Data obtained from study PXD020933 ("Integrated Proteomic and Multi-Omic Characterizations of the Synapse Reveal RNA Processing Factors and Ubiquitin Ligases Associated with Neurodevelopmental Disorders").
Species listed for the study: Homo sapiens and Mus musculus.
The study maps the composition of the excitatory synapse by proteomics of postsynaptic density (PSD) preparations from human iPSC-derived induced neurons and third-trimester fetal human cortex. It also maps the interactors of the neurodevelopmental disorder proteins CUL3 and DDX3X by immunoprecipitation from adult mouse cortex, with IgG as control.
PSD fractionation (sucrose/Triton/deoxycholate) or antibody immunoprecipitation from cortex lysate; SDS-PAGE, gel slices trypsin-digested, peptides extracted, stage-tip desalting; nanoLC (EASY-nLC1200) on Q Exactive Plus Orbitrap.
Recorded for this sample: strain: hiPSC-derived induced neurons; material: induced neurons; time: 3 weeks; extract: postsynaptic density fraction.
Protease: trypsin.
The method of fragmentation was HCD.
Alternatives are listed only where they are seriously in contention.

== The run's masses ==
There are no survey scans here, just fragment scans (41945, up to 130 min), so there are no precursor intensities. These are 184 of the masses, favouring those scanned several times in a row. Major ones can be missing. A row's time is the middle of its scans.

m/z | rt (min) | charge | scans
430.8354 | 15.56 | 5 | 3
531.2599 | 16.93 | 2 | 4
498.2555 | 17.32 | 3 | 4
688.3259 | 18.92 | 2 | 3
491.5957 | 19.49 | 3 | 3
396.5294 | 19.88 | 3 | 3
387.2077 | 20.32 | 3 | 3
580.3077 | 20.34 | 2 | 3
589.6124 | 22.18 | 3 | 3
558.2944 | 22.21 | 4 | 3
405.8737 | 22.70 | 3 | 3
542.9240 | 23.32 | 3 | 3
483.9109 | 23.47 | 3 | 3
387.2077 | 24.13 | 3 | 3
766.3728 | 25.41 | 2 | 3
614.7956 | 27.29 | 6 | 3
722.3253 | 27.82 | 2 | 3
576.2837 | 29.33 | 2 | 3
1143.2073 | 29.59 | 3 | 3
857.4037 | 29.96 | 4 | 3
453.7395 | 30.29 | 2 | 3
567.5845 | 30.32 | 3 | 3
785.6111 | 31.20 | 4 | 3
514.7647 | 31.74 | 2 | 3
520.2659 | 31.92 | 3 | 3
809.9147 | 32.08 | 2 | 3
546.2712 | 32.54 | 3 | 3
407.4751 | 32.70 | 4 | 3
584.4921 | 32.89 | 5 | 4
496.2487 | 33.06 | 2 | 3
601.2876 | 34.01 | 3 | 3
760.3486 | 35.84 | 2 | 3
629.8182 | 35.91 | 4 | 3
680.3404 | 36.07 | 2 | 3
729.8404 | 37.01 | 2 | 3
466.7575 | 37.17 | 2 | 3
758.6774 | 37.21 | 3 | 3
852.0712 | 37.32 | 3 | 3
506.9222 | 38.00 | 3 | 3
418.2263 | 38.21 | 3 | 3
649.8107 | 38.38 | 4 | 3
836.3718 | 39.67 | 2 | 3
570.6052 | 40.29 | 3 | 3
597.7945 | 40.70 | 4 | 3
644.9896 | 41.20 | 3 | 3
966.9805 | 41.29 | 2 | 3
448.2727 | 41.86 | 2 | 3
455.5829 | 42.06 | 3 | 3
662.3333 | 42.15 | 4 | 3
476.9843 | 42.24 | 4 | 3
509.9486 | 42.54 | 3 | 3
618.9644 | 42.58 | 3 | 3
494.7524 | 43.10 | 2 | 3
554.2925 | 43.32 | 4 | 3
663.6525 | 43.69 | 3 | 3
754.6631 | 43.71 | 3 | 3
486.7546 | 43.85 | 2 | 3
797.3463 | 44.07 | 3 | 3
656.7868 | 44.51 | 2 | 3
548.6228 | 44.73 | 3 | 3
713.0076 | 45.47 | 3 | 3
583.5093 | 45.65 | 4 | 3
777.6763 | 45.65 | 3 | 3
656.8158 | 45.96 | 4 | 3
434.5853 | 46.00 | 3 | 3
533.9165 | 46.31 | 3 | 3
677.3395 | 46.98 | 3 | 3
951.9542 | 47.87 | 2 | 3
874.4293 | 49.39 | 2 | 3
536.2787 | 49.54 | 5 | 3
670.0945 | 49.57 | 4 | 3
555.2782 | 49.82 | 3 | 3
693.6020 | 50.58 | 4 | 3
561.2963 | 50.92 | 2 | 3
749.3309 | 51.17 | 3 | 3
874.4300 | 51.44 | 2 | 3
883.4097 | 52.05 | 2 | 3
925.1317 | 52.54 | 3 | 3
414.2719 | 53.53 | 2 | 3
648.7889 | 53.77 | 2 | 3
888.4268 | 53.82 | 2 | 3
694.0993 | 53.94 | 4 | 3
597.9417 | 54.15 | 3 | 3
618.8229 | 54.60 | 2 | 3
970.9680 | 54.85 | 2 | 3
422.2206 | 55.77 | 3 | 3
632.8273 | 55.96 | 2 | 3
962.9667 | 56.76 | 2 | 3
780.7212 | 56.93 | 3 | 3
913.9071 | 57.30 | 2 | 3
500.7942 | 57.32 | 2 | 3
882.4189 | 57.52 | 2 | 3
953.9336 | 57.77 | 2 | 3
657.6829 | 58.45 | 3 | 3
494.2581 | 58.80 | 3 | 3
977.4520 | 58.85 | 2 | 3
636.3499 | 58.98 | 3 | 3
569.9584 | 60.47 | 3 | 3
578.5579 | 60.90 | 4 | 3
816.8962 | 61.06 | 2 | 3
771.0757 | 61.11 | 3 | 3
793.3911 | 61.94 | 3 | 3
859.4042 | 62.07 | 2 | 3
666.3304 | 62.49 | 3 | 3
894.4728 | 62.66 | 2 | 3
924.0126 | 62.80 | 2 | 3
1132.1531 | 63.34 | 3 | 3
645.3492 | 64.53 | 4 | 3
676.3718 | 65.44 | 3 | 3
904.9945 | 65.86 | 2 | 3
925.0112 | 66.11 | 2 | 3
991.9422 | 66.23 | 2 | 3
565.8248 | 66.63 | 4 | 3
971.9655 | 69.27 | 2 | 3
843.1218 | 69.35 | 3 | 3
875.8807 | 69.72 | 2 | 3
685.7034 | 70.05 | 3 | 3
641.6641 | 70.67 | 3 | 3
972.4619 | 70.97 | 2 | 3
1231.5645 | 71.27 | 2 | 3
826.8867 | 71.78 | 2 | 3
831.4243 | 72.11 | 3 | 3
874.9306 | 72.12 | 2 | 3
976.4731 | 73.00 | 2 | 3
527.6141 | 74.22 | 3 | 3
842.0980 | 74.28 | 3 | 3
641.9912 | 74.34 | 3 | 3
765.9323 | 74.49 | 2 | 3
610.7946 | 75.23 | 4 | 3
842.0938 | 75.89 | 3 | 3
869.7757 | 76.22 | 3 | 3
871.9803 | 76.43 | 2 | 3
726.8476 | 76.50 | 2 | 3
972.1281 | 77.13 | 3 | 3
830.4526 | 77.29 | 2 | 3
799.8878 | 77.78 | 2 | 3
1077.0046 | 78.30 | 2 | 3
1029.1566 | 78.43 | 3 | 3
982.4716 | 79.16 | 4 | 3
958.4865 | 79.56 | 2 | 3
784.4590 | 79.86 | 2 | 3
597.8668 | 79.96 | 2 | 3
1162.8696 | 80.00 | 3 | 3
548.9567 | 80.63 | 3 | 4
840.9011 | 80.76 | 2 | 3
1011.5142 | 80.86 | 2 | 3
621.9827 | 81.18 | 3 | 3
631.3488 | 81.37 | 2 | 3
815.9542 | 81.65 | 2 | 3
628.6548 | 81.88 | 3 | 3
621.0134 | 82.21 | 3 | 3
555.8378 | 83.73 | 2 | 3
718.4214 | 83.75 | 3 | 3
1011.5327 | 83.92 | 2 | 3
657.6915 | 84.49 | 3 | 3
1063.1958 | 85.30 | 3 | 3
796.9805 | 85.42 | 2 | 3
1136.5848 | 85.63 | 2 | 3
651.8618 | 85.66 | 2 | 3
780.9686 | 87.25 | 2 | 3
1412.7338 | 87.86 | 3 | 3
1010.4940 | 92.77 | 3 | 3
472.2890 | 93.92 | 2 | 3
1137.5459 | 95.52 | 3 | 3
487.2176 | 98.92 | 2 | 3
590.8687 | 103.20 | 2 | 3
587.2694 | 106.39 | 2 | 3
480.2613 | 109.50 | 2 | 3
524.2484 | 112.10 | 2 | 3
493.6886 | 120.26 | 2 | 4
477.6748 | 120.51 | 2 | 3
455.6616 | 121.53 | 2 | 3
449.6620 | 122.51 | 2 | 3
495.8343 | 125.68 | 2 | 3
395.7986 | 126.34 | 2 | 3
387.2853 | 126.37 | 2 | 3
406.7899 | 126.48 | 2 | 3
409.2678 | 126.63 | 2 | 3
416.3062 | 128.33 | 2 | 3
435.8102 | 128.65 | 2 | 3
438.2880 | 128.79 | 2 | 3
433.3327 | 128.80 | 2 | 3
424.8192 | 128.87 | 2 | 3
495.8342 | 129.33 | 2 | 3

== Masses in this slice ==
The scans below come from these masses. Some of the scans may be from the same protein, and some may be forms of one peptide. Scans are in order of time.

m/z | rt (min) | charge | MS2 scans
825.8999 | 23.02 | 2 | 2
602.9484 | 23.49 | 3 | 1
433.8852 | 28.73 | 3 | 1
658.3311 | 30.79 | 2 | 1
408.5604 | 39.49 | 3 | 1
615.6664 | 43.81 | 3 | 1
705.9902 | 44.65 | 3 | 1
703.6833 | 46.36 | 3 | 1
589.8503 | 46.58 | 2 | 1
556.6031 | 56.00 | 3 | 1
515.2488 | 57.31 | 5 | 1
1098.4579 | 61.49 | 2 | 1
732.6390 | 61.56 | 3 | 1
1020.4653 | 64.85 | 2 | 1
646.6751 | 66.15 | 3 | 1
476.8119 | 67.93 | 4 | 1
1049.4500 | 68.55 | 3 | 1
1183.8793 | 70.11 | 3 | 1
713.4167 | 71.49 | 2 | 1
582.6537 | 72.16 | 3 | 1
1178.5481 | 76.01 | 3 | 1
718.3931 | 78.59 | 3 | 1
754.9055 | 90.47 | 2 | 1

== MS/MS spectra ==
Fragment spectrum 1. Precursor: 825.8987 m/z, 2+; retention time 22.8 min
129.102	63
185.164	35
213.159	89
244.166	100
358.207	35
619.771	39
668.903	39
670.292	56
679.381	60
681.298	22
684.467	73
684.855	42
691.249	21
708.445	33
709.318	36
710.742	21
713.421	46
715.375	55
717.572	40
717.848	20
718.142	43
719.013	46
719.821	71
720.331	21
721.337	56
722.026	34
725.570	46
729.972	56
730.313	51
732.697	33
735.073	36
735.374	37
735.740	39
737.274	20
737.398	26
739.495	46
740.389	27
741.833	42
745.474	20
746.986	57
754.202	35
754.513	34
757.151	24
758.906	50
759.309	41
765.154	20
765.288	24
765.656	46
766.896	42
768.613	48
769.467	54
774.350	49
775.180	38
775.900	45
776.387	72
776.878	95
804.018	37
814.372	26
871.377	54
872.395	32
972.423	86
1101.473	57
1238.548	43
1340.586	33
Likeliest peptide: VLVTHETGPDEDNPK
Probability correct: 90%
From: Plexin-A4 (PLXNA4, Q9HCM2)
Peak identities: [(244.166, "y2"), (358.207, "y3"), (814.372, "y7"), (871.377, "y8"), (972.423, "y9"), (1101.473, "y10"), (1238.548, "y11"), (619.771, "y11++"), (670.292, "y12++"), (719.821, "y13++"), (213.159, "b2"), (679.381, "b6"), (129.102, "y1-H2O"), (185.164, "a2")]

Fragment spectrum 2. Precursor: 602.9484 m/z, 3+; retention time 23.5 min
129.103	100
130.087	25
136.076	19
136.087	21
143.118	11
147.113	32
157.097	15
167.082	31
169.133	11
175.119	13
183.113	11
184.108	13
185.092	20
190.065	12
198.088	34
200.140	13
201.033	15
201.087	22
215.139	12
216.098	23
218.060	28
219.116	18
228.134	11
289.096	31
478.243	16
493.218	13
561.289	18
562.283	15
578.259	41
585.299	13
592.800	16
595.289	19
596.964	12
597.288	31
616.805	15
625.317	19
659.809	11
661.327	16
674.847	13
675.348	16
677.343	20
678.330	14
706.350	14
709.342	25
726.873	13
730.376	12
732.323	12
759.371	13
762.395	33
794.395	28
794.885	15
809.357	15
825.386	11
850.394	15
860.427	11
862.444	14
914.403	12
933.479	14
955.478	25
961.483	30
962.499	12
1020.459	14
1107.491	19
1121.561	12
Likeliest peptide: [-17.0265]-QM[+15.9949]AEVQSTAGVKPSC[+57.0215]SK
Probability correct: 90%
From: Isoform 2a of Neurexin-1 (NRXN1, Q9ULB1-2) (or a close relative)
Peak identities: [(147.113, "y1"), (578.259, "y5"), (706.350, "y6"), (862.444, "y8"), (933.479, "y9"), (1121.561, "y11"), (561.289, "y11++"), (625.317, "y12++"), (674.847, "y13++"), (129.103, "y1-H2O"), (130.087, "y1-NH3"), (616.805, "y12-NH3++"), (675.348, "y13++ M+1")]

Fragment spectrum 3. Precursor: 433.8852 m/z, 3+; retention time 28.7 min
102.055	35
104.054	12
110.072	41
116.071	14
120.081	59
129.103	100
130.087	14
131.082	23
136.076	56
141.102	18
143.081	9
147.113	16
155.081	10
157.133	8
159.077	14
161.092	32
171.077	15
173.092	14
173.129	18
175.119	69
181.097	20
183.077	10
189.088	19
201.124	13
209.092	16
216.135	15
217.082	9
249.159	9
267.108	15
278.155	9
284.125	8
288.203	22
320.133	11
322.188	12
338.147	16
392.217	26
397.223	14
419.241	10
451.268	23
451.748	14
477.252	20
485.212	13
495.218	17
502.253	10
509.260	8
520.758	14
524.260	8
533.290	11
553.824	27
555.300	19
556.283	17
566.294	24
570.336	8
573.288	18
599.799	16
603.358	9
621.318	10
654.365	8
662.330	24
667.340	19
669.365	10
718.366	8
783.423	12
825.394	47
Likeliest peptide: TSASKYENMIR
Probability correct: 99%
From: Plexin-A4 (PLXNA4, Q9HCM2)
Peak identities: [(175.119, "y1"), (288.203, "y2"), (419.241, "y3"), (533.290, "y4"), (662.330, "y5"), (825.394, "y6"), (477.252, "y7++"), (556.283, "y9++"), (599.799, "y10++"), (189.088, "b2"), (171.077, "b2-H2O"), (161.092, "a2"), (102.055, "Imm-E"), (104.054, "Imm-M"), (136.076, "Imm-Y")]
Apparently also in the isolation window: HEAFETDFTVHKDR, 4+, precursor 433.71. Ions: b2 267.108, b3 338.147, b4 485.212, y4 555.300, y5 654.365

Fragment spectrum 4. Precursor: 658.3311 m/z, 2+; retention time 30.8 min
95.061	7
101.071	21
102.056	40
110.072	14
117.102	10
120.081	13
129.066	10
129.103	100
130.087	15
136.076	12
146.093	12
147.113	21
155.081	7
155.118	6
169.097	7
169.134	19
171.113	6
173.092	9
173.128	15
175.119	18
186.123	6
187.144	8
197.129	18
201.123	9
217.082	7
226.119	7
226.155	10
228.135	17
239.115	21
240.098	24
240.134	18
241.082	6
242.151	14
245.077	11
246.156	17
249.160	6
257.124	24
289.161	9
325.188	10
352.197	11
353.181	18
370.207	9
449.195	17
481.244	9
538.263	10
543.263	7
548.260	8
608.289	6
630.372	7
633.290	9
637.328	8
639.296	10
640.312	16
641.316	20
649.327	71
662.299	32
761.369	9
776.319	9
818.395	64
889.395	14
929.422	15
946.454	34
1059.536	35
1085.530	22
Likeliest peptide: QQLQGVNVC[+57.0215]GGR
Probability correct: 99%
From: Latent-transforming growth factor beta-binding protein 1 (LTBP1, Q14766)
Peak identities: [(175.119, "y1"), (289.161, "y3"), (449.195, "y4"), (548.260, "y5"), (662.299, "y6"), (761.369, "y7"), (818.395, "y8"), (946.454, "y9"), (1059.536, "y10"), (257.124, "b2"), (370.207, "b3"), (929.422, "y9-NH3"), (239.115, "b2-H2O"), (240.098, "b2-NH3"), (352.197, "b3-H2O"), (353.181, "b3-NH3"), (481.244, "b4-NH3"), (538.263, "b5-NH3"), (637.328, "b6-NH3"), (101.071, "a1"), (649.327, "p-H2O++"), (242.151, "int(QL)")]

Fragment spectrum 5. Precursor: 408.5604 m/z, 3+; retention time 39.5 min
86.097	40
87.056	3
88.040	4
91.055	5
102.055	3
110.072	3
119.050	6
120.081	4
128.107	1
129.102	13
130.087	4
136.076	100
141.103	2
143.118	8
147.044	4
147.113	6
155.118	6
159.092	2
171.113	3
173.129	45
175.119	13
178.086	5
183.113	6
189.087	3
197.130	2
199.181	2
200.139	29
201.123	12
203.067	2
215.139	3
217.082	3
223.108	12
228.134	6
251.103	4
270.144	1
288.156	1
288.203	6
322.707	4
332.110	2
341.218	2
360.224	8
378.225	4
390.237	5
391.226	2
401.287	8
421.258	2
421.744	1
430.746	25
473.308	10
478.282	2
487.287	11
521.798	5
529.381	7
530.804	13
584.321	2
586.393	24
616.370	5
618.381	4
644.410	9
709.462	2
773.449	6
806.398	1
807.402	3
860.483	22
Likeliest peptide: YSLSEDKLIR
Probability correct: 99%
From: Plexin-A4 (PLXNA4, Q9HCM2) (or a close relative)
Peak identities: [(175.119, "y1"), (288.203, "y2"), (401.287, "y3"), (529.381, "y4"), (644.410, "y5"), (322.707, "y5++"), (773.449, "y6"), (860.483, "y7"), (430.746, "y7++"), (487.287, "y8++"), (530.804, "y9++"), (251.103, "b2"), (378.225, "y6-H2O++"), (421.744, "y7-H2O++"), (478.282, "y8-H2O++"), (521.798, "y9-H2O++"), (223.108, "a2"), (173.129, "int(SL-CO)"), (183.113, "int(SL-H2O)"), (189.087, "int(SE-CO)"), (201.123, "int(SL)"), (217.082, "int(SE)"), (270.144, "int(SLS-H2O)"), (288.156, "int(SLS)"), (332.110, "int(SED)"), (86.097, "Imm-L/I"), (88.040, "Imm-D"), (102.055, "Imm-E"), (136.076, "Imm-Y")]
Apparently also in the isolation window: NIILGGVK, 2+, precursor 407.26. Ions: y1 147.113, b2 228.134, b3 341.218, y4 360.224, y5 473.308, y6 586.393

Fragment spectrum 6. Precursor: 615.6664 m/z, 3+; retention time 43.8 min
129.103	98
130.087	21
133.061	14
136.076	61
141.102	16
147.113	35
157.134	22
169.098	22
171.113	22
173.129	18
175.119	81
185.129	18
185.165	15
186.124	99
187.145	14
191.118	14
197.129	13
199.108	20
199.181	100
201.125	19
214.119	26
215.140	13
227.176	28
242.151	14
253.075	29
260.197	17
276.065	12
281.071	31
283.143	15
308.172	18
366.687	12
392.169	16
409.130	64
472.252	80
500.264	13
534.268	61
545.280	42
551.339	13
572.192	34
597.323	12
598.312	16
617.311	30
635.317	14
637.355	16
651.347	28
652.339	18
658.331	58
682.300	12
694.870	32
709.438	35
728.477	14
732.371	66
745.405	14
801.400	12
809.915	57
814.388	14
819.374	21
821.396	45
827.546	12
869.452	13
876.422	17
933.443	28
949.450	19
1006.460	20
Likeliest peptide: IITEN[+0.9840]GDHHVVQLQLK
Probability correct: 98%
From: Plexin-A4 (PLXNA4, Q9HCM2)
Peak identities: [(147.113, "y1"), (260.197, "y2"), (728.477, "y6"), (827.546, "y7"), (551.339, "y9++"), (637.355, "y11++"), (694.870, "y12++"), (809.915, "y14++"), (227.176, "b2"), (129.103, "y1-H2O"), (130.087, "y1-NH3"), (801.400, "y14-NH3++"), (199.181, "a2")]

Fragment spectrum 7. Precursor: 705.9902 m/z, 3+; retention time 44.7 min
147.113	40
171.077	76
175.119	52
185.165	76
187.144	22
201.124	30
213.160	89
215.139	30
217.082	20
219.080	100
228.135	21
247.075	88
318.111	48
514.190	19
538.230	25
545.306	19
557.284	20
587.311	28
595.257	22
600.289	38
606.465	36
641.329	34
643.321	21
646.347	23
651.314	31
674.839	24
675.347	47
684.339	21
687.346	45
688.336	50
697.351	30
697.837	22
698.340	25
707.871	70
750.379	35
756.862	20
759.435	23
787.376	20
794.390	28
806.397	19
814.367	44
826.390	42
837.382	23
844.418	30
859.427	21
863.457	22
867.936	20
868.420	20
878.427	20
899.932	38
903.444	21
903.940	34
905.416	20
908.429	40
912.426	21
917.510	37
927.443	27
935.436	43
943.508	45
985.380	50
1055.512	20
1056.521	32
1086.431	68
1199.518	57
Likeliest peptide: DMAFSKDHEQLYIM[+15.9949]SER
Probability correct: 99%
From: Plexin-A4 (PLXNA4, Q9HCM2)
Peak identities: [(175.119, "y1"), (538.230, "y4"), (651.314, "y5"), (814.367, "y6"), (927.443, "y7"), (1055.512, "y8"), (826.390, "y13++"), (899.932, "y14++"), (600.289, "y14+++"), (935.436, "y15++"), (247.075, "b2"), (318.111, "b3"), (595.257, "b10++"), (587.311, "y5-CH4SO"), (750.379, "y6-CH4SO"), (863.457, "y7-CH4SO"), (794.390, "y13-CH4SO++"), (903.444, "y15-CH4SO++"), (219.080, "a2"), (903.940, "y15-CH4SO++ M+1")]

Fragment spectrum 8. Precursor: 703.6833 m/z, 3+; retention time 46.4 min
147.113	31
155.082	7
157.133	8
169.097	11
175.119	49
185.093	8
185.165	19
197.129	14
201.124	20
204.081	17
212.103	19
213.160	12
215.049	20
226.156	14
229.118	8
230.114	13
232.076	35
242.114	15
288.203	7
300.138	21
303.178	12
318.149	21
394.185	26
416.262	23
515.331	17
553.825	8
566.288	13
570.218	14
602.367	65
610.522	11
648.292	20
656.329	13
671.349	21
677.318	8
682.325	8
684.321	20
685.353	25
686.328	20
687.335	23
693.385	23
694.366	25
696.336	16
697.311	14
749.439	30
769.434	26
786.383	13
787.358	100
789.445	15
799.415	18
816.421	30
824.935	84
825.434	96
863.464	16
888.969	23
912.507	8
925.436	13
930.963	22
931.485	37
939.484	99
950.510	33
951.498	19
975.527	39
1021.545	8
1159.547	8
Likeliest peptide: AC[+57.0215]TQPRPNYASNFSVIGAR
Probability correct: 99%
From: Cyclin-G-associated kinase (GAK, O14976)
Peak identities: [(175.119, "y1"), (303.178, "y3"), (416.262, "y4"), (515.331, "y5"), (602.367, "y6"), (749.439, "y7"), (863.464, "y8"), (950.510, "y9"), (1021.545, "y10"), (824.935, "y15++"), (888.969, "y16++"), (939.484, "y17++"), (232.076, "b2"), (925.436, "b8"), (1159.547, "b10"), (816.421, "y15-NH3++"), (930.963, "y17-NH3++"), (696.336, "b6-H2O"), (697.311, "b6-NH3"), (204.081, "a2"), (185.165, "int(VI-CO)"), (212.103, "int(PN)"), (213.160, "int(VI)"), (230.114, "int(TQ)"), (825.434, "y15++ M+1")]

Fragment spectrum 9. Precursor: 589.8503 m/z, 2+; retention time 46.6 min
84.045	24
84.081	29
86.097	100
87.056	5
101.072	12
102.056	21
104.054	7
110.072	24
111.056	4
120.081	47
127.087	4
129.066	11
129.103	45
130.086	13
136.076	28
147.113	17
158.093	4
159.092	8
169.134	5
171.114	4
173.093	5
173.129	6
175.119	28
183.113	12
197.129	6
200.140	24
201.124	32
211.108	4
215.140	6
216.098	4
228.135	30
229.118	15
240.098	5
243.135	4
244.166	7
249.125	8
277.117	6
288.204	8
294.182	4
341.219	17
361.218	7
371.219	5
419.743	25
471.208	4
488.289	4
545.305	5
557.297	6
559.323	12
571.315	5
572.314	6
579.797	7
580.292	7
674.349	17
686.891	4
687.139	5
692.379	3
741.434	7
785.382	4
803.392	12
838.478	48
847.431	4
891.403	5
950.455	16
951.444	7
Likeliest peptide: NLIPPVAGGNVK
Probability correct: 90%
From: Plexin-A4 (PLXNA4, Q9HCM2)
Peak identities: [(147.113, "y1"), (545.305, "y6"), (741.434, "y8"), (371.219, "y8++"), (838.478, "y9"), (419.743, "y9++"), (228.135, "b2"), (341.219, "b3"), (129.103, "y1-H2O"), (130.086, "y1-NH3"), (211.108, "b2-NH3"), (87.056, "a1"), (200.140, "a2"), (294.182, "int(PPV)"), (84.081, "Imm-K-NH3"), (86.097, "Imm-L/I")]

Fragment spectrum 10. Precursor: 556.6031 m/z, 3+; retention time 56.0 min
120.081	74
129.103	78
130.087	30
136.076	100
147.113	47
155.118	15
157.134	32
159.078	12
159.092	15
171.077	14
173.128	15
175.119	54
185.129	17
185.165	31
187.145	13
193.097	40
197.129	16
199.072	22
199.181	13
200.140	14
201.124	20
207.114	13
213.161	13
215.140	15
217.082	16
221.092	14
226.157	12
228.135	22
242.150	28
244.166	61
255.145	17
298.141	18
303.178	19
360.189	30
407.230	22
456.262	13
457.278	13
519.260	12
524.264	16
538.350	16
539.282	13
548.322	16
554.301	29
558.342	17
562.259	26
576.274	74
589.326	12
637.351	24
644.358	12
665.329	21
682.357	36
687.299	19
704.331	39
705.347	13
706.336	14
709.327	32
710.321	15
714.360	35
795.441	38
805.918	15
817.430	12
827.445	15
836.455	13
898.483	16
Likeliest peptide: GYEC[+57.0215]ILNIQGSEQR as its M+1 isotope
Probability correct: 99%
From: Plexin-A4 (PLXNA4, Q9HCM2)
Peak identities: [(175.119, "y1"), (303.178, "y2"), (519.260, "y4"), (576.274, "y5"), (704.331, "y6"), (221.092, "b2"), (687.299, "y6-NH3"), (193.097, "a2"), (136.076, "Imm-Y")]

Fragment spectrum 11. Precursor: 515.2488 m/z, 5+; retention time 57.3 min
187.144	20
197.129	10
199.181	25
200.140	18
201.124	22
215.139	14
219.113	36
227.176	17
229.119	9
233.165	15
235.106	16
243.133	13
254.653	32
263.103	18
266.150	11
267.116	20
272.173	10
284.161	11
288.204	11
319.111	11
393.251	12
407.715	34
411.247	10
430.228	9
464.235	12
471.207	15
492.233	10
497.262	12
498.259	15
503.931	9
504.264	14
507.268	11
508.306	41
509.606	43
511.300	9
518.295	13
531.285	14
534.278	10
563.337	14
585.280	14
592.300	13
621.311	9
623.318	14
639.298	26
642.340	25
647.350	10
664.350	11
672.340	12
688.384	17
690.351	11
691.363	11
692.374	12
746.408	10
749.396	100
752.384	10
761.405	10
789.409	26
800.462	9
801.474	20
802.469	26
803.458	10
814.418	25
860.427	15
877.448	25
Likeliest peptide: YMFDFLDEQADKHGIHDPHVR as its M+2 isotope
Probability correct: 75%
Also possible: something else [25%]
From: Plexin-A4 (PLXNA4, Q9HCM2), if the peptide is right
Peak identities: [(411.247, "y3"), (508.306, "y4"), (254.653, "y4++"), (623.318, "y5"), (534.278, "y9++"), (691.363, "y12++"), (503.931, "y13+++"), (585.280, "y15+++"), (267.116, "a2"), (504.264, "y13+++ M+1")]

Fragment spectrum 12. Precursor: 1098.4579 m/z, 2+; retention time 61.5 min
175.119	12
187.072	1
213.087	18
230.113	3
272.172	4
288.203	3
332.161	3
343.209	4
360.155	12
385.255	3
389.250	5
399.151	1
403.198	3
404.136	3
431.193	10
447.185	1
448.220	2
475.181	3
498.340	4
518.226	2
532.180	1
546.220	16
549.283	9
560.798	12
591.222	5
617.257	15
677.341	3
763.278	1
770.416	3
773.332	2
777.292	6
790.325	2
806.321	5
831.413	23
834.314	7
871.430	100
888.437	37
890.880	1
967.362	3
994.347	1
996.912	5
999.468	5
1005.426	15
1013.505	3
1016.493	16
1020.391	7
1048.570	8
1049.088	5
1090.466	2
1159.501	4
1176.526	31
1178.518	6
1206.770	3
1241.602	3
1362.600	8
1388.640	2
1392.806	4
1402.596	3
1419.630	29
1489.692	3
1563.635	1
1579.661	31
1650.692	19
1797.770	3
Likeliest peptide: ADPDFAC[+57.0215]GWC[+57.0215]QGPGQC[+57.0215]TLR
Probability correct: 99%
From: Plexin-A4 (PLXNA4, Q9HCM2)
Peak identities: [(175.119, "y1"), (288.203, "y2"), (389.250, "y3"), (549.283, "y4"), (677.341, "y5"), (831.413, "y7"), (888.437, "y8"), (1016.493, "y9"), (1176.526, "y10"), (1362.600, "y11"), (1419.630, "y12"), (1579.661, "y13"), (790.325, "y13++"), (1650.692, "y14"), (1797.770, "y15"), (1005.426, "y17++"), (187.072, "b2"), (399.151, "b4"), (546.220, "b5"), (617.257, "b6"), (777.292, "b7"), (834.314, "b8"), (1020.391, "b9"), (999.468, "y9-NH3"), (1159.501, "y10-NH3"), (1402.596, "y12-NH3"), (890.880, "y15-NH3++"), (996.912, "y17-NH3++"), (518.226, "a5"), (213.087, "int(DP)"), (360.155, "int(PDF)"), (404.136, "int(C[+57.0215]GW)"), (431.193, "int(PDFA)"), (475.181, "int(DPDF)"), (591.222, "int(PDFAC[+57.0215])")]

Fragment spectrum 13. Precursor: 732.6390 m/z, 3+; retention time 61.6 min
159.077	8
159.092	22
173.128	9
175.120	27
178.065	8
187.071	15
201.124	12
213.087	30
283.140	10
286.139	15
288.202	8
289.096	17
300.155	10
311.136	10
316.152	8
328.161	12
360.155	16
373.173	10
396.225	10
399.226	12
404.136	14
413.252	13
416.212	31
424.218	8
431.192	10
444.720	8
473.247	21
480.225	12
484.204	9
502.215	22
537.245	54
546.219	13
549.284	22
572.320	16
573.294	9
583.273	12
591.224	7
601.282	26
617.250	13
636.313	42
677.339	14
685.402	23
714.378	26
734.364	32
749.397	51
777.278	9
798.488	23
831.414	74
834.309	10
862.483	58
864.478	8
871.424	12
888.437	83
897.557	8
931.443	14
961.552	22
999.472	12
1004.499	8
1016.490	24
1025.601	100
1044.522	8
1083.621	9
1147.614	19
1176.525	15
Same neutral mass as scan 12, at another charge and at about the same time. The peaks in common include scan 12's y1, y2, y4, y5, y7, y8, y9 and y10.
Likeliest peptide: ADPDFAC[+57.0215]GWC[+57.0215]QGPGQC[+57.0215]TLR
Probability correct: 99%
From: Plexin-A4 (PLXNA4, Q9HCM2)
Peak identities: [(175.120, "y1"), (288.202, "y2"), (549.284, "y4"), (677.339, "y5"), (734.364, "y6"), (831.414, "y7"), (416.212, "y7++"), (888.437, "y8"), (444.720, "y8++"), (1016.490, "y9"), (1176.525, "y10"), (187.071, "b2"), (546.219, "b5"), (617.250, "b6"), (777.278, "b7"), (834.309, "b8"), (871.424, "y8-NH3"), (999.472, "y9-NH3"), (159.077, "a2"), (283.140, "int(QGP)"), (289.096, "int(AC[+57.0215]G)"), (360.155, "int(PDF)"), (404.136, "int(C[+57.0215]GW)"), (431.192, "int(PDFA)"), (591.224, "int(PDFAC[+57.0215])"), (159.092, "Imm-W")]
Apparently also in the isolation window: SDIGEVILVGGM[+15.9949]TR, 2+, precursor 731.88. Ions: b3 316.152, b4 373.173, y4 480.225, b5 502.215, y5 537.245, b6 601.282, y6 636.313, y7 749.397, y8 862.483, y9 961.552, y11 1147.614

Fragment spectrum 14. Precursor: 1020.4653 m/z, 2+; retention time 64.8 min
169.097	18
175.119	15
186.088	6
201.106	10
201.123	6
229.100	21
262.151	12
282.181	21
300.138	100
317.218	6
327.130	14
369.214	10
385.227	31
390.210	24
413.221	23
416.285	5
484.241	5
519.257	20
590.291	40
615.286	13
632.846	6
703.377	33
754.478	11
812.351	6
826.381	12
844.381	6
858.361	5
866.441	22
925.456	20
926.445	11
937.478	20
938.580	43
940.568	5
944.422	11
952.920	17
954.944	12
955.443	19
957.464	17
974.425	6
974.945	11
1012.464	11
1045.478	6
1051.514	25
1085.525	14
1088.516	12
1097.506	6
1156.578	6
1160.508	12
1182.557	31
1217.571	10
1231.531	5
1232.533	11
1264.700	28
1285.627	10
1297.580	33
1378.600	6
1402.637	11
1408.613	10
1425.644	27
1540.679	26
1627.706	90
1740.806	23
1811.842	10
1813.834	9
Likeliest peptide: MPAISDQDMNAYLAEQSR
Probability correct: 99%
From: Plexin-A4 (PLXNA4, Q9HCM2)
Peak identities: [(175.119, "y1"), (262.151, "y2"), (390.210, "y3"), (519.257, "y4"), (590.291, "y5"), (703.377, "y6"), (866.441, "y7"), (937.478, "y8"), (1051.514, "y9"), (1182.557, "y10"), (1297.580, "y11"), (1425.644, "y12"), (1540.679, "y13"), (1627.706, "y14"), (1740.806, "y15"), (1811.842, "y16"), (954.944, "y17++"), (229.100, "b2"), (300.138, "b3"), (413.221, "b4"), (615.286, "b6"), (858.361, "b8"), (1408.613, "y12-NH3"), (201.106, "a2"), (385.227, "a4"), (169.097, "int(PA)"), (186.088, "int(NA)"), (201.123, "int(IS)"), (282.181, "int(PAI)"), (369.214, "int(PAIS)"), (484.241, "int(PAISD)"), (955.443, "y17++ M+1")]

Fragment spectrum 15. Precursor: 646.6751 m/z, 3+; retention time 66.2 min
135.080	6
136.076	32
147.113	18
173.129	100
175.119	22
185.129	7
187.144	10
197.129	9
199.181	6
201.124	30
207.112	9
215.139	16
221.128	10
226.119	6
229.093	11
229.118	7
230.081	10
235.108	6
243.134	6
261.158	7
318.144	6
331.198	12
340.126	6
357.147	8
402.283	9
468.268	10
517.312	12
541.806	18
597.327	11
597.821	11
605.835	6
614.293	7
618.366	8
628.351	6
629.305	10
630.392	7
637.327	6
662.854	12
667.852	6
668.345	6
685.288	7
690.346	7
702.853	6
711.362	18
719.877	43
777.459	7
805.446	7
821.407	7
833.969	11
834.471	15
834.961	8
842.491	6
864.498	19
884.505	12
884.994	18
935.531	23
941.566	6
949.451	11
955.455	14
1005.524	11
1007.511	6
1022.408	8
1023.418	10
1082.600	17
Likeliest peptide: EIGSLNNQFASFIDKVR
Probability correct: 99%
From: Type II cytokeratin Kb40 (Krt78, Q4L0E6, Mus musculus), a common contaminant
Peak identities: [(175.119, "y1"), (402.283, "y3"), (517.312, "y4"), (630.392, "y5"), (777.459, "y6"), (864.498, "y7"), (935.531, "y8"), (468.268, "y8++"), (1082.600, "y9"), (541.806, "y9++"), (605.835, "y10++"), (662.854, "y11++"), (719.877, "y12++"), (243.134, "b2"), (597.327, "y10-NH3++"), (711.362, "y12-NH3++"), (215.139, "a2")]

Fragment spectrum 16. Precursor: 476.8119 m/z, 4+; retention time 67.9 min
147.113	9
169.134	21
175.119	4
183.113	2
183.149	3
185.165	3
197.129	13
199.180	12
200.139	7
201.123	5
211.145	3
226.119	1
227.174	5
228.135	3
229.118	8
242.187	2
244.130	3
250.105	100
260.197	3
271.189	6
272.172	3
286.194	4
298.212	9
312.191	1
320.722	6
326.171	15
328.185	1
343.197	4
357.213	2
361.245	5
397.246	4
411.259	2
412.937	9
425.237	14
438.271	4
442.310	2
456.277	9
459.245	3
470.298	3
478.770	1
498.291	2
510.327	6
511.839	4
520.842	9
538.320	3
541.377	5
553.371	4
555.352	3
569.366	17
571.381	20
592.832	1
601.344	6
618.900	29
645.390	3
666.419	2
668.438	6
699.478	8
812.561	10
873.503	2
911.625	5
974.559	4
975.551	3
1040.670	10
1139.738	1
Likeliest peptide: VDKILVPVEVIKPITLK
Probability correct: 99%
From: Plexin-A4 (PLXNA4, Q9HCM2)
Peak identities: [(147.113, "y1"), (260.197, "y2"), (361.245, "y3"), (571.381, "y5"), (286.194, "y5++"), (699.478, "y6"), (812.561, "y7"), (911.625, "y8"), (1040.670, "y9"), (520.842, "y9++"), (1139.738, "y10"), (618.900, "y11++"), (412.937, "y11+++"), (343.197, "b3"), (456.277, "b4"), (569.366, "b5"), (668.438, "b6"), (242.187, "y2-H2O"), (553.371, "y5-H2O"), (511.839, "y9-H2O++"), (326.171, "b3-NH3"), (438.271, "b4-H2O"), (538.320, "b10-NH3++"), (312.191, "int(PIT)"), (328.185, "int(VEV)"), (357.213, "int(DKI)"), (425.237, "int(VPVE)"), (470.298, "int(DKIL)"), (666.419, "int(PVEVIK)")]

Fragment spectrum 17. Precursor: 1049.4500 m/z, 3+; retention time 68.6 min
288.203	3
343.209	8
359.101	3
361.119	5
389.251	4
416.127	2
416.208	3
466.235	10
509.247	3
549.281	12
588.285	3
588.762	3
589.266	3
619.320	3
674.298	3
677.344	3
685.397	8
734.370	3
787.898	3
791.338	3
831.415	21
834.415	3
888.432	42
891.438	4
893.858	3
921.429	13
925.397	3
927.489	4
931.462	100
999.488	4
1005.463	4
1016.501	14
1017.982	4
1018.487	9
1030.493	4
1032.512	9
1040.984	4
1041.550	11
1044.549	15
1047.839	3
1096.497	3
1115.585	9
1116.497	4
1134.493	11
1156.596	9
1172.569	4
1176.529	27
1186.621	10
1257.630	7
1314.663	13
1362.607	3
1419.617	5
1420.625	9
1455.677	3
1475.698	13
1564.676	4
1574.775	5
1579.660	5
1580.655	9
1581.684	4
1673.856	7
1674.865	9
Likeliest peptide: ESC[+57.0215]GLC[+57.0215]LKADPDFAC[+57.0215]GWC[+57.0215]QGPGQC[+57.0215]TLR as its M+3 isotope
Probability correct: 99%
From: Plexin-A4 (PLXNA4, Q9HCM2)
Peak identities: [(288.203, "y2"), (389.251, "y3"), (549.281, "y4"), (677.344, "y5"), (734.370, "y6"), (831.415, "y7"), (416.208, "y7++"), (888.432, "y8"), (1016.501, "y9"), (1176.529, "y10"), (588.762, "y10++"), (1362.607, "y11"), (1419.617, "y12"), (1579.660, "y13"), (1134.493, "b10"), (1564.676, "b14"), (359.101, "b3-H2O"), (416.127, "b4-H2O"), (1116.497, "b10-H2O"), (589.266, "y10++ M+1"), (1420.625, "y12 M+1"), (1580.655, "y13 M+1")]

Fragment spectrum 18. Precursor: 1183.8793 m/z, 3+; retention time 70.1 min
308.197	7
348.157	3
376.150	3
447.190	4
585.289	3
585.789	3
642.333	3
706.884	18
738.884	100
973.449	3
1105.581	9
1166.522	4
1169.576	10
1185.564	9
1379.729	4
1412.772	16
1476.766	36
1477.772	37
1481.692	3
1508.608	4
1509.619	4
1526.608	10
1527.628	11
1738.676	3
Likeliest peptide: SGQGGISTESDC[+57.0215]AFEPDYAVPPLPVSEGM[+15.9949]QHIR as its M+2 isotope
Probability correct: 60%
Also possible: something else [40%]
From: Tetratricopeptide repeat, ankyrin repeat and coiled-coil containing 2 (Tanc2, A0A140LJD2, Mus musculus), if the peptide is right
Peak identities: [(973.449, "y8"), (1169.576, "y10"), (585.289, "y10++"), (1379.729, "y12"), (1476.766, "y13"), (738.884, "y13++"), (1526.608, "b15"), (1738.676, "b17"), (1105.581, "y10-CH4SO"), (1412.772, "y13-CH4SO"), (706.884, "y13-CH4SO++"), (1508.608, "b15-H2O"), (308.197, "int(PPL)"), (348.157, "int(AFE)"), (376.150, "int(PDY)"), (447.190, "int(PDYA)"), (585.789, "y10++ M+1"), (1477.772, "y13 M+1"), (1509.619, "b15-H2O M+1")]

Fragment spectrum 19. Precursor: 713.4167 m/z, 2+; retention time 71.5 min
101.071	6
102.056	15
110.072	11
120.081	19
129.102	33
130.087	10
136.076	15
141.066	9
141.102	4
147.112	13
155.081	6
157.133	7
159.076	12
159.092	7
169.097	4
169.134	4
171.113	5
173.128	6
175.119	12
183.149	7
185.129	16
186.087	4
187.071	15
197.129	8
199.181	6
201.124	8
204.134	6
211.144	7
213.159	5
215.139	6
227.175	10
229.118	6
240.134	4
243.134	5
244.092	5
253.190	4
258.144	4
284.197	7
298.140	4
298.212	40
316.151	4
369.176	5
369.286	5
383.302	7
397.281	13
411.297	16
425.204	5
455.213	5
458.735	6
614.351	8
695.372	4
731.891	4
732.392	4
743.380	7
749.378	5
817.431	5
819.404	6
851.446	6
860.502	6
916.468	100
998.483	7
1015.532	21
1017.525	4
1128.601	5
Likeliest peptide: ALLLVPASVNC[+57.0215]LR
Probability correct: 99%
From: Nucleoporin NUP188 (NUP188, Q5SRE5)
Peak identities: [(175.119, "y1"), (819.404, "y7"), (916.468, "y8"), (458.735, "y8++"), (1015.532, "y9"), (185.129, "b2"), (298.212, "b3"), (411.297, "b4"), (157.133, "a2"), (383.302, "a4"), (240.134, "int(ASV-H2O)"), (258.144, "int(ASV)")]

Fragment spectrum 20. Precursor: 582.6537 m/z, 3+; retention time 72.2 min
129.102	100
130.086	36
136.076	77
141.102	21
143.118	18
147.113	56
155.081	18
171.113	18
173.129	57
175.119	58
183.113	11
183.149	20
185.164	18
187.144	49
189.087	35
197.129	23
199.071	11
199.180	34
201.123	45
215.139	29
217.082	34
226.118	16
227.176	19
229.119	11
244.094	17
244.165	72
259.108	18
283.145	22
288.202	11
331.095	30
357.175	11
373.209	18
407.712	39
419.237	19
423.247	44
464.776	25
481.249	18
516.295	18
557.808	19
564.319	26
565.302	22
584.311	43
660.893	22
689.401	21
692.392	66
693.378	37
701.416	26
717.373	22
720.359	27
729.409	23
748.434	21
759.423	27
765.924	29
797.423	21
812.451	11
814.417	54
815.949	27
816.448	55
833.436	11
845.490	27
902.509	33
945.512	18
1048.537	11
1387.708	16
Likeliest peptide: TLETQSALGPALQAAFK
Probability correct: 90%
From: Protein transport protein Sec24A (SEC24A, O95486)
Peak identities: [(147.113, "y1"), (183.113, "y3++"), (564.319, "y5"), (748.434, "y7"), (845.490, "y8"), (423.247, "y8++"), (902.509, "y9"), (215.139, "b2"), (129.102, "y1-H2O"), (130.086, "y1-NH3"), (693.378, "y14-NH3++"), (197.129, "b2-H2O"), (187.144, "a2"), (226.118, "int(GPA)")]

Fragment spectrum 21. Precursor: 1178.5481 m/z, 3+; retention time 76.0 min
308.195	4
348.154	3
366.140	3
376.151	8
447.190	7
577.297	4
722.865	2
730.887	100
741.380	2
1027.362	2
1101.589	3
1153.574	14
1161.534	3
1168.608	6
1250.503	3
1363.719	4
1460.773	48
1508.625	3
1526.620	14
Likeliest peptide: SGQGGISTESDC[+57.0215]AFEPDYAVPPLPVSEGMQHIR as its M+2 isotope
Probability correct: 60%
Also possible: something else [40%]
From: Tetratricopeptide repeat, ankyrin repeat and coiled-coil containing 2 (Tanc2, A0A140LJD2, Mus musculus), if the peptide is right
Peak identities: [(741.380, "y6"), (1153.574, "y10"), (577.297, "y10++"), (1363.719, "y12"), (1460.773, "y13"), (730.887, "y13++"), (1250.503, "b13"), (1526.620, "b15"), (1508.625, "b15-H2O"), (308.195, "int(PPL)"), (348.154, "int(AFE)"), (376.151, "int(PDY)"), (447.190, "int(PDYA)")]

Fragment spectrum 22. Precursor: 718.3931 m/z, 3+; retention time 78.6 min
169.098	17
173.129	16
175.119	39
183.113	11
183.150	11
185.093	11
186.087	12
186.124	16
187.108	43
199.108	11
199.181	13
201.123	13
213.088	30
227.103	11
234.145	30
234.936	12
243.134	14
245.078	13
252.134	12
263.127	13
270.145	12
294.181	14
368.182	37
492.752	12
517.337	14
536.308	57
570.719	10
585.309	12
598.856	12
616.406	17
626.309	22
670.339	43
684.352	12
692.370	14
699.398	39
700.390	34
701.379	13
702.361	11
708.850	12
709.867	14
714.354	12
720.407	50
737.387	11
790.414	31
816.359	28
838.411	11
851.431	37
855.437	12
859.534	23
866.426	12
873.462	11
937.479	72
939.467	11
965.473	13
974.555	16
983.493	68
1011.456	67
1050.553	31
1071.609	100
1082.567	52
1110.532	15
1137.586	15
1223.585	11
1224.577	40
Likeliest peptide: [+42.0106]-LNTLAHYQVPDGSVVALVSK
Probability correct: 80%
Also possible: something else [20%]
From: Plexin-A4 (PLXNA4, Q9HCM2), if the peptide is right
Peak identities: [(234.145, "y2"), (517.337, "y5"), (616.406, "y6"), (859.534, "y9"), (974.555, "y10"), (1071.609, "y11"), (536.308, "y11++"), (270.145, "b2"), (692.370, "b6"), (855.437, "b7"), (983.493, "b8"), (1082.567, "b9"), (252.134, "b2-H2O"), (838.411, "b7-NH3")]

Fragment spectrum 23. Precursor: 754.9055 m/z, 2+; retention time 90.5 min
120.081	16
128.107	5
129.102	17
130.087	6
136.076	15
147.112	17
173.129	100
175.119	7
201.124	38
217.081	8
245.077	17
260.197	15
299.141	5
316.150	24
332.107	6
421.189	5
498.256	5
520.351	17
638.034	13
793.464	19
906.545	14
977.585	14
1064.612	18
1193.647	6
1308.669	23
Likeliest peptide: SLDESALC[+57.0215]IFILK
Probability correct: 99%
From: Plexin-A4 (PLXNA4, Q9HCM2)
Peak identities: [(147.112, "y1"), (260.197, "y2"), (520.351, "y4"), (793.464, "y6"), (906.545, "y7"), (977.585, "y8"), (1064.612, "y9"), (1193.647, "y10"), (1308.669, "y11"), (201.124, "b2"), (316.150, "b3"), (129.102, "y1-H2O"), (130.087, "y1-NH3"), (173.129, "a2"), (217.081, "int(ES)"), (245.077, "int(DE)"), (332.107, "int(DES)"), (421.189, "int(C[+57.0215]IF)"), (120.081, "Imm-F")]

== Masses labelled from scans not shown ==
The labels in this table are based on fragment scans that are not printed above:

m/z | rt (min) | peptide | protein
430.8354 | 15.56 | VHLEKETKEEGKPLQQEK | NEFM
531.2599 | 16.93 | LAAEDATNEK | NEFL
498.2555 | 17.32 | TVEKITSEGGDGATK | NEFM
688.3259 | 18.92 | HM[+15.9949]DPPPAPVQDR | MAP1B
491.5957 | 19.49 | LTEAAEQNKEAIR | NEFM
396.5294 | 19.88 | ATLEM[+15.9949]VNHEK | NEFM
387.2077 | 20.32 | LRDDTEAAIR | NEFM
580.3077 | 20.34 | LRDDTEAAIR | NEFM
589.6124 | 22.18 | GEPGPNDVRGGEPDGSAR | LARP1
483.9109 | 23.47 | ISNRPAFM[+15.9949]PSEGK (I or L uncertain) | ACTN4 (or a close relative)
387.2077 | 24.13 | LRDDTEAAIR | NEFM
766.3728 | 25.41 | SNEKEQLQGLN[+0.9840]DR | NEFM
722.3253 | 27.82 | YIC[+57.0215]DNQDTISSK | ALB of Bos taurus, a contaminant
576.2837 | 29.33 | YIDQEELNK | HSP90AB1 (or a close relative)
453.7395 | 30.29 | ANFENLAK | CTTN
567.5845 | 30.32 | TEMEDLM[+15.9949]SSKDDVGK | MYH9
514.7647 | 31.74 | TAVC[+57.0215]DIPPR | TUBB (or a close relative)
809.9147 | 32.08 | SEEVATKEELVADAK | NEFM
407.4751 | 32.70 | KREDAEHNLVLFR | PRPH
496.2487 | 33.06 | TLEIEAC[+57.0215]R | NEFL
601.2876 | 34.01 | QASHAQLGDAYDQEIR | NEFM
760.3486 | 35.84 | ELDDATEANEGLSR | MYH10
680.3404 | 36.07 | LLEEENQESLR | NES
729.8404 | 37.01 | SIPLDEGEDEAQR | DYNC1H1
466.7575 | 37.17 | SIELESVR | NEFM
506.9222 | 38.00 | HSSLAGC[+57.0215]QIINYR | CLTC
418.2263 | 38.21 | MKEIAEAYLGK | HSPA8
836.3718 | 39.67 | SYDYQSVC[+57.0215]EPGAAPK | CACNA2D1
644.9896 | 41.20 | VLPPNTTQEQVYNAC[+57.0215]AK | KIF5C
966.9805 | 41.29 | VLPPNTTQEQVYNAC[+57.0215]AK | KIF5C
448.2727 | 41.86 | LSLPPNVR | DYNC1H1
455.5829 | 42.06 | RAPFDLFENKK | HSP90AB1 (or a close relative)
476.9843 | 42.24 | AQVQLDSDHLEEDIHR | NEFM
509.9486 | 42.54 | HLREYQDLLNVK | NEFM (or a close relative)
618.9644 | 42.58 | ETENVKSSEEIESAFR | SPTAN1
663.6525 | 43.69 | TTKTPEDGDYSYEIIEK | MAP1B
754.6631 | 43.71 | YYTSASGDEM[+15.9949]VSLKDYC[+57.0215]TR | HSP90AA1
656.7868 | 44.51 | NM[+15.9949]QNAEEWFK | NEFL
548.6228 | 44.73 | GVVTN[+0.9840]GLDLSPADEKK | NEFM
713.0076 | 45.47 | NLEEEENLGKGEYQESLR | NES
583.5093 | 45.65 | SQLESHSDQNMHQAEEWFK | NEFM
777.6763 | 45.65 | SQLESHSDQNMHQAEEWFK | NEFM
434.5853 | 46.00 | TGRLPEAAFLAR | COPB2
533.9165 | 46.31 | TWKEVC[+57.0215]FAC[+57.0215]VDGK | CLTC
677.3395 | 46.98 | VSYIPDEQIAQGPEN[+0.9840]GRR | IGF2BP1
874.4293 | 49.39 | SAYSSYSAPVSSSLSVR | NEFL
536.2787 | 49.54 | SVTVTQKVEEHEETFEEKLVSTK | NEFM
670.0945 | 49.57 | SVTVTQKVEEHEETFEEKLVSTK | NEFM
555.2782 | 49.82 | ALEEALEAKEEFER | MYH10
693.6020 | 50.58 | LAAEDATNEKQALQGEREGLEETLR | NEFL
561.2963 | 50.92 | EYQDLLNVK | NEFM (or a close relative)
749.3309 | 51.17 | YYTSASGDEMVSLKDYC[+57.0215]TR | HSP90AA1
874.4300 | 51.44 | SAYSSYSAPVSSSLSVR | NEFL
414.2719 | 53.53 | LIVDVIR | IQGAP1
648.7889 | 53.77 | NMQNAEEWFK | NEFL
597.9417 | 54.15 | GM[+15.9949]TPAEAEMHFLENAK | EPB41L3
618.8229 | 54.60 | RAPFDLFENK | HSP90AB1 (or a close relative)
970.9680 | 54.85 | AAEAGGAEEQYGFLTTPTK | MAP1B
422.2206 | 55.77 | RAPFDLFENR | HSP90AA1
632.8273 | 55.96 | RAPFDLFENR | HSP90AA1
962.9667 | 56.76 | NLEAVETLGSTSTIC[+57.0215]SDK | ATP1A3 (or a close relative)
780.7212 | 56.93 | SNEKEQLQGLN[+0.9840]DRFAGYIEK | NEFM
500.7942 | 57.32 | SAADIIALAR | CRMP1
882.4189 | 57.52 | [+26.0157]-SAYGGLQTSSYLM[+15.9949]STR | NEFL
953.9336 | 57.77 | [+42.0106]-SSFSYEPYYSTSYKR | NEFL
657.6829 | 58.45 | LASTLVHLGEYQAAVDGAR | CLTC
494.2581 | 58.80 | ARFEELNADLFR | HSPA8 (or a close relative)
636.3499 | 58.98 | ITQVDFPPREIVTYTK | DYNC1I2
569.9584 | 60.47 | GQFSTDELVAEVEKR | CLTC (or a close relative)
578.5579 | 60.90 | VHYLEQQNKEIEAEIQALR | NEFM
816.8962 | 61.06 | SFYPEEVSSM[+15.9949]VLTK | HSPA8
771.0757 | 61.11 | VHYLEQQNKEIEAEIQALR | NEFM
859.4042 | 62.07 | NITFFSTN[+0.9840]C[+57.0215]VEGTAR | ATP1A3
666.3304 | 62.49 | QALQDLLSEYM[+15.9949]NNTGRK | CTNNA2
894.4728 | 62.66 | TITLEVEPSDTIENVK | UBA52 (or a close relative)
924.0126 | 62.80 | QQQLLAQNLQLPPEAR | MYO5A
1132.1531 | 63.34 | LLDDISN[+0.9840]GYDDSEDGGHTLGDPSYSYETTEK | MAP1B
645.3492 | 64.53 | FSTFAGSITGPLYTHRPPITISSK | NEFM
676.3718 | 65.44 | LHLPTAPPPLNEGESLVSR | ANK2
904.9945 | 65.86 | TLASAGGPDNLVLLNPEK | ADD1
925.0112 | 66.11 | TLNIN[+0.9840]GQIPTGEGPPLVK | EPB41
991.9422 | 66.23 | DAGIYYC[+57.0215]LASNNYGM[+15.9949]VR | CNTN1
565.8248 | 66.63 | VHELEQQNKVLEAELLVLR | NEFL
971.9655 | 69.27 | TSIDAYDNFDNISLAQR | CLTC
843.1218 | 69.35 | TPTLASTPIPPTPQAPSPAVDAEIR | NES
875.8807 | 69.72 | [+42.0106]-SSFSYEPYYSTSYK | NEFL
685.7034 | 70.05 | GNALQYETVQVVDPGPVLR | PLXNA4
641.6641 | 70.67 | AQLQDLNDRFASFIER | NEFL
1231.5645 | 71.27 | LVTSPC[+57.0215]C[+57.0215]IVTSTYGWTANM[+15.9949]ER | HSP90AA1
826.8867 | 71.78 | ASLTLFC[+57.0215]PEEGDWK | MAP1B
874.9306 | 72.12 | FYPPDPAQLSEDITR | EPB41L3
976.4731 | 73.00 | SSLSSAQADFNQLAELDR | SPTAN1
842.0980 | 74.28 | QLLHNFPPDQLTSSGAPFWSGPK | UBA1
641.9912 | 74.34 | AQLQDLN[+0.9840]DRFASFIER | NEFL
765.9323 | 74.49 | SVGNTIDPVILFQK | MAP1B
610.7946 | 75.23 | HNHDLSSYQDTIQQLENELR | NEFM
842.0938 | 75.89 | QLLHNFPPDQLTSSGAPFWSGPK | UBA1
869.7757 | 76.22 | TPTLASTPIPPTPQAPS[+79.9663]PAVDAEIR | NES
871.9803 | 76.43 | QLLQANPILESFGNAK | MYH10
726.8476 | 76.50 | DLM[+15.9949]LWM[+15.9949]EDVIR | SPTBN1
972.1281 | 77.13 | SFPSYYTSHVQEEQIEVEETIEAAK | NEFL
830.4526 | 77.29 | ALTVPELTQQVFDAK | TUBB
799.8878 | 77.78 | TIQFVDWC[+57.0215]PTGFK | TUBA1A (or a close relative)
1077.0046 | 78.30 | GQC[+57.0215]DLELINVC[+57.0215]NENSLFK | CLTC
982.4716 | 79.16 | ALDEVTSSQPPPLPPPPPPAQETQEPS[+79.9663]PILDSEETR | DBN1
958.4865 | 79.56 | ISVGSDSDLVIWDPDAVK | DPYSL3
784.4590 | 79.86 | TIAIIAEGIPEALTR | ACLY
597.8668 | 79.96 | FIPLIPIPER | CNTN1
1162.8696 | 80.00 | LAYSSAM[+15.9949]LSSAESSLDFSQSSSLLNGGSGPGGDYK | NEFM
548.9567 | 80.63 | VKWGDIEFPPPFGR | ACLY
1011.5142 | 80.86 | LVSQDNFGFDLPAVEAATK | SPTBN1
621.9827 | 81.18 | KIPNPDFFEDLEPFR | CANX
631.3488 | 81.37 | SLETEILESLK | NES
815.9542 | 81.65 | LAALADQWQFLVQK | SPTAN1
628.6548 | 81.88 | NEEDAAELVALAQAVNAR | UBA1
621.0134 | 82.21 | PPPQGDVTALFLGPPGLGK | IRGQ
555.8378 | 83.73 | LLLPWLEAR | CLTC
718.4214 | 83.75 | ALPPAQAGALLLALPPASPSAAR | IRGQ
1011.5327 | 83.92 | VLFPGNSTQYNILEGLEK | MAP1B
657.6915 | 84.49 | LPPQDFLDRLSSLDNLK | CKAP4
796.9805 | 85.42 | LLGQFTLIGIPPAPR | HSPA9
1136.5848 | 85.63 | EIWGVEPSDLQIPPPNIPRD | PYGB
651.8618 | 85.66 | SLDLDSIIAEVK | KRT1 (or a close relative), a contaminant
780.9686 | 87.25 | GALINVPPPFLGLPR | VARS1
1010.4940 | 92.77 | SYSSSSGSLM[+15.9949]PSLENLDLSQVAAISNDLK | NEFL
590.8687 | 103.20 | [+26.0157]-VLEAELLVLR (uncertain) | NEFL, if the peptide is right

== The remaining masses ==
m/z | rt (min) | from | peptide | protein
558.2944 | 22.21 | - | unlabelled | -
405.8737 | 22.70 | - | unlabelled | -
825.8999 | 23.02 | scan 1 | VLVTHETGPDEDNPK | PLXNA4
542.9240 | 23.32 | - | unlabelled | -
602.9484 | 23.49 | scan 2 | [-17.0265]-QM[+15.9949]AEVQSTAGVKPSC[+57.0215]SK | NRXN1 (or a close relative)
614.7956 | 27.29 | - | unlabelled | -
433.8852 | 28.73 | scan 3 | TSASKYENMIR | PLXNA4
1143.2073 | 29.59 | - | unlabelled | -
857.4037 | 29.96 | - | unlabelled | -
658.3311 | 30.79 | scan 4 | QQLQGVNVC[+57.0215]GGR | LTBP1
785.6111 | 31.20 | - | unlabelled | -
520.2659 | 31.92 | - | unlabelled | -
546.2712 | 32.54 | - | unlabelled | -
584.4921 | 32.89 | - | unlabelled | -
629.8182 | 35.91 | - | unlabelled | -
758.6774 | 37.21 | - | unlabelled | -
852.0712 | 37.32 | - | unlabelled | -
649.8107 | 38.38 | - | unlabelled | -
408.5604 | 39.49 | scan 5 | YSLSEDKLIR | PLXNA4 (or a close relative)
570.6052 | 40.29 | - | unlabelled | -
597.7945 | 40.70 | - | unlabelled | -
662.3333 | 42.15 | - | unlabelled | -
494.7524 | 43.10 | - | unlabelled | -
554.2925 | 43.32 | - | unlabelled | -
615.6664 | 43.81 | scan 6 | IITEN[+0.9840]GDHHVVQLQLK | PLXNA4
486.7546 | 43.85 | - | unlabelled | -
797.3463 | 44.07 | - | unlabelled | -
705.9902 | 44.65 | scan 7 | DMAFSKDHEQLYIM[+15.9949]SER | PLXNA4
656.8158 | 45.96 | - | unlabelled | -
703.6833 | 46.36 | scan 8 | AC[+57.0215]TQPRPNYASNFSVIGAR | GAK
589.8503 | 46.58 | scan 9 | NLIPPVAGGNVK | PLXNA4
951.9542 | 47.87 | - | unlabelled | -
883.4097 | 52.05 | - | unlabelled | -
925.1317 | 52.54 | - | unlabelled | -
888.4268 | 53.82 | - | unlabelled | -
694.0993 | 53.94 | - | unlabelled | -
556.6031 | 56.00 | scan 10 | GYEC[+57.0215]ILNIQGSEQR as its M+1 isotope | PLXNA4
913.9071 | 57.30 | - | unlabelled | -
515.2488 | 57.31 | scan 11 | YMFDFLDEQADKHGIHDPHVR as its M+2 isotope (uncertain) | PLXNA4, if the peptide is right
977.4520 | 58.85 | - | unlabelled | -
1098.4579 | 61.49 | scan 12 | ADPDFAC[+57.0215]GWC[+57.0215]QGPGQC[+57.0215]TLR | PLXNA4
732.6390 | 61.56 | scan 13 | ADPDFAC[+57.0215]GWC[+57.0215]QGPGQC[+57.0215]TLR | PLXNA4
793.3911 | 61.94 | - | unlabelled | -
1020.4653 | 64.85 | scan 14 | MPAISDQDMNAYLAEQSR | PLXNA4
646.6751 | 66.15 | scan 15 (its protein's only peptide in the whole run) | EIGSLNNQFASFIDKVR | Krt78 of Mus musculus, a contaminant (rests on one peptide)
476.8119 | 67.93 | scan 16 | VDKILVPVEVIKPITLK | PLXNA4
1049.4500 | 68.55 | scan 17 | ESC[+57.0215]GLC[+57.0215]LKADPDFAC[+57.0215]GWC[+57.0215]QGPGQC[+57.0215]TLR as its M+3 isotope | PLXNA4
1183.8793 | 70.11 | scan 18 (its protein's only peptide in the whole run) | SGQGGISTESDC[+57.0215]AFEPDYAVPPLPVSEGM[+15.9949]QHIR as its M+2 isotope (uncertain) | Tanc2, if the peptide is right (rests on one peptide)
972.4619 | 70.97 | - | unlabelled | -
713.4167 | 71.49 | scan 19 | ALLLVPASVNC[+57.0215]LR | NUP188
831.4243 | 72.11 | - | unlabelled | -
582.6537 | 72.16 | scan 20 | TLETQSALGPALQAAFK | SEC24A
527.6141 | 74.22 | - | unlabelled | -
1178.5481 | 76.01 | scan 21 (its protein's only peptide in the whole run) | SGQGGISTESDC[+57.0215]AFEPDYAVPPLPVSEGMQHIR as its M+2 isotope (uncertain) | Tanc2, if the peptide is right (rests on one peptide)
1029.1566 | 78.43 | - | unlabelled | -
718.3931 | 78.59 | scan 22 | [+42.0106]-LNTLAHYQVPDGSVVALVSK (uncertain) | PLXNA4, if the peptide is right
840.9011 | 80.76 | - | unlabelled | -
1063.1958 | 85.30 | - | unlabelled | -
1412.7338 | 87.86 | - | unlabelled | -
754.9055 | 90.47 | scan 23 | SLDESALC[+57.0215]IFILK | PLXNA4
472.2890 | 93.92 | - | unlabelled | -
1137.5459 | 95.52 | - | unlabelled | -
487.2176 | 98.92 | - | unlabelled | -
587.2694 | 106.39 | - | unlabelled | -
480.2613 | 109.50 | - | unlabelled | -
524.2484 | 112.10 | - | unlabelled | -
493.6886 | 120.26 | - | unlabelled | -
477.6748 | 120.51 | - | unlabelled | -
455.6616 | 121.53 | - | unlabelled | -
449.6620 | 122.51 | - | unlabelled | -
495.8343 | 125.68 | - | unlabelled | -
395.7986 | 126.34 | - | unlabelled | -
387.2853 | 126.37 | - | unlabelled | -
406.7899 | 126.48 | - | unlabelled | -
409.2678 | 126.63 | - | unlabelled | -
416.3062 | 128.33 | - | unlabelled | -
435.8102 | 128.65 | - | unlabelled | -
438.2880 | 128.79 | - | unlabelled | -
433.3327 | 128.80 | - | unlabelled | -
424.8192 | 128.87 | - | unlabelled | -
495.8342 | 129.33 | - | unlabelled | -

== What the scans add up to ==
- Scans 1, 3, 5, 6, 7, 9, 10, 12, 13, 14, 16, 17 and 23: 12 peptides of Plexin-A4 (PLXNA4, Q9HCM2). These scans cover residues 80-94, 349-361, 484-500, 623-638, 707-723, 736-749, 809-835, 1167-1178, 1483-1492, 1616-1626 and 1821-1838 of its 1894 residues. 1 of the peptides could also come from a close relative. Scans 11 and 22 may belong here too.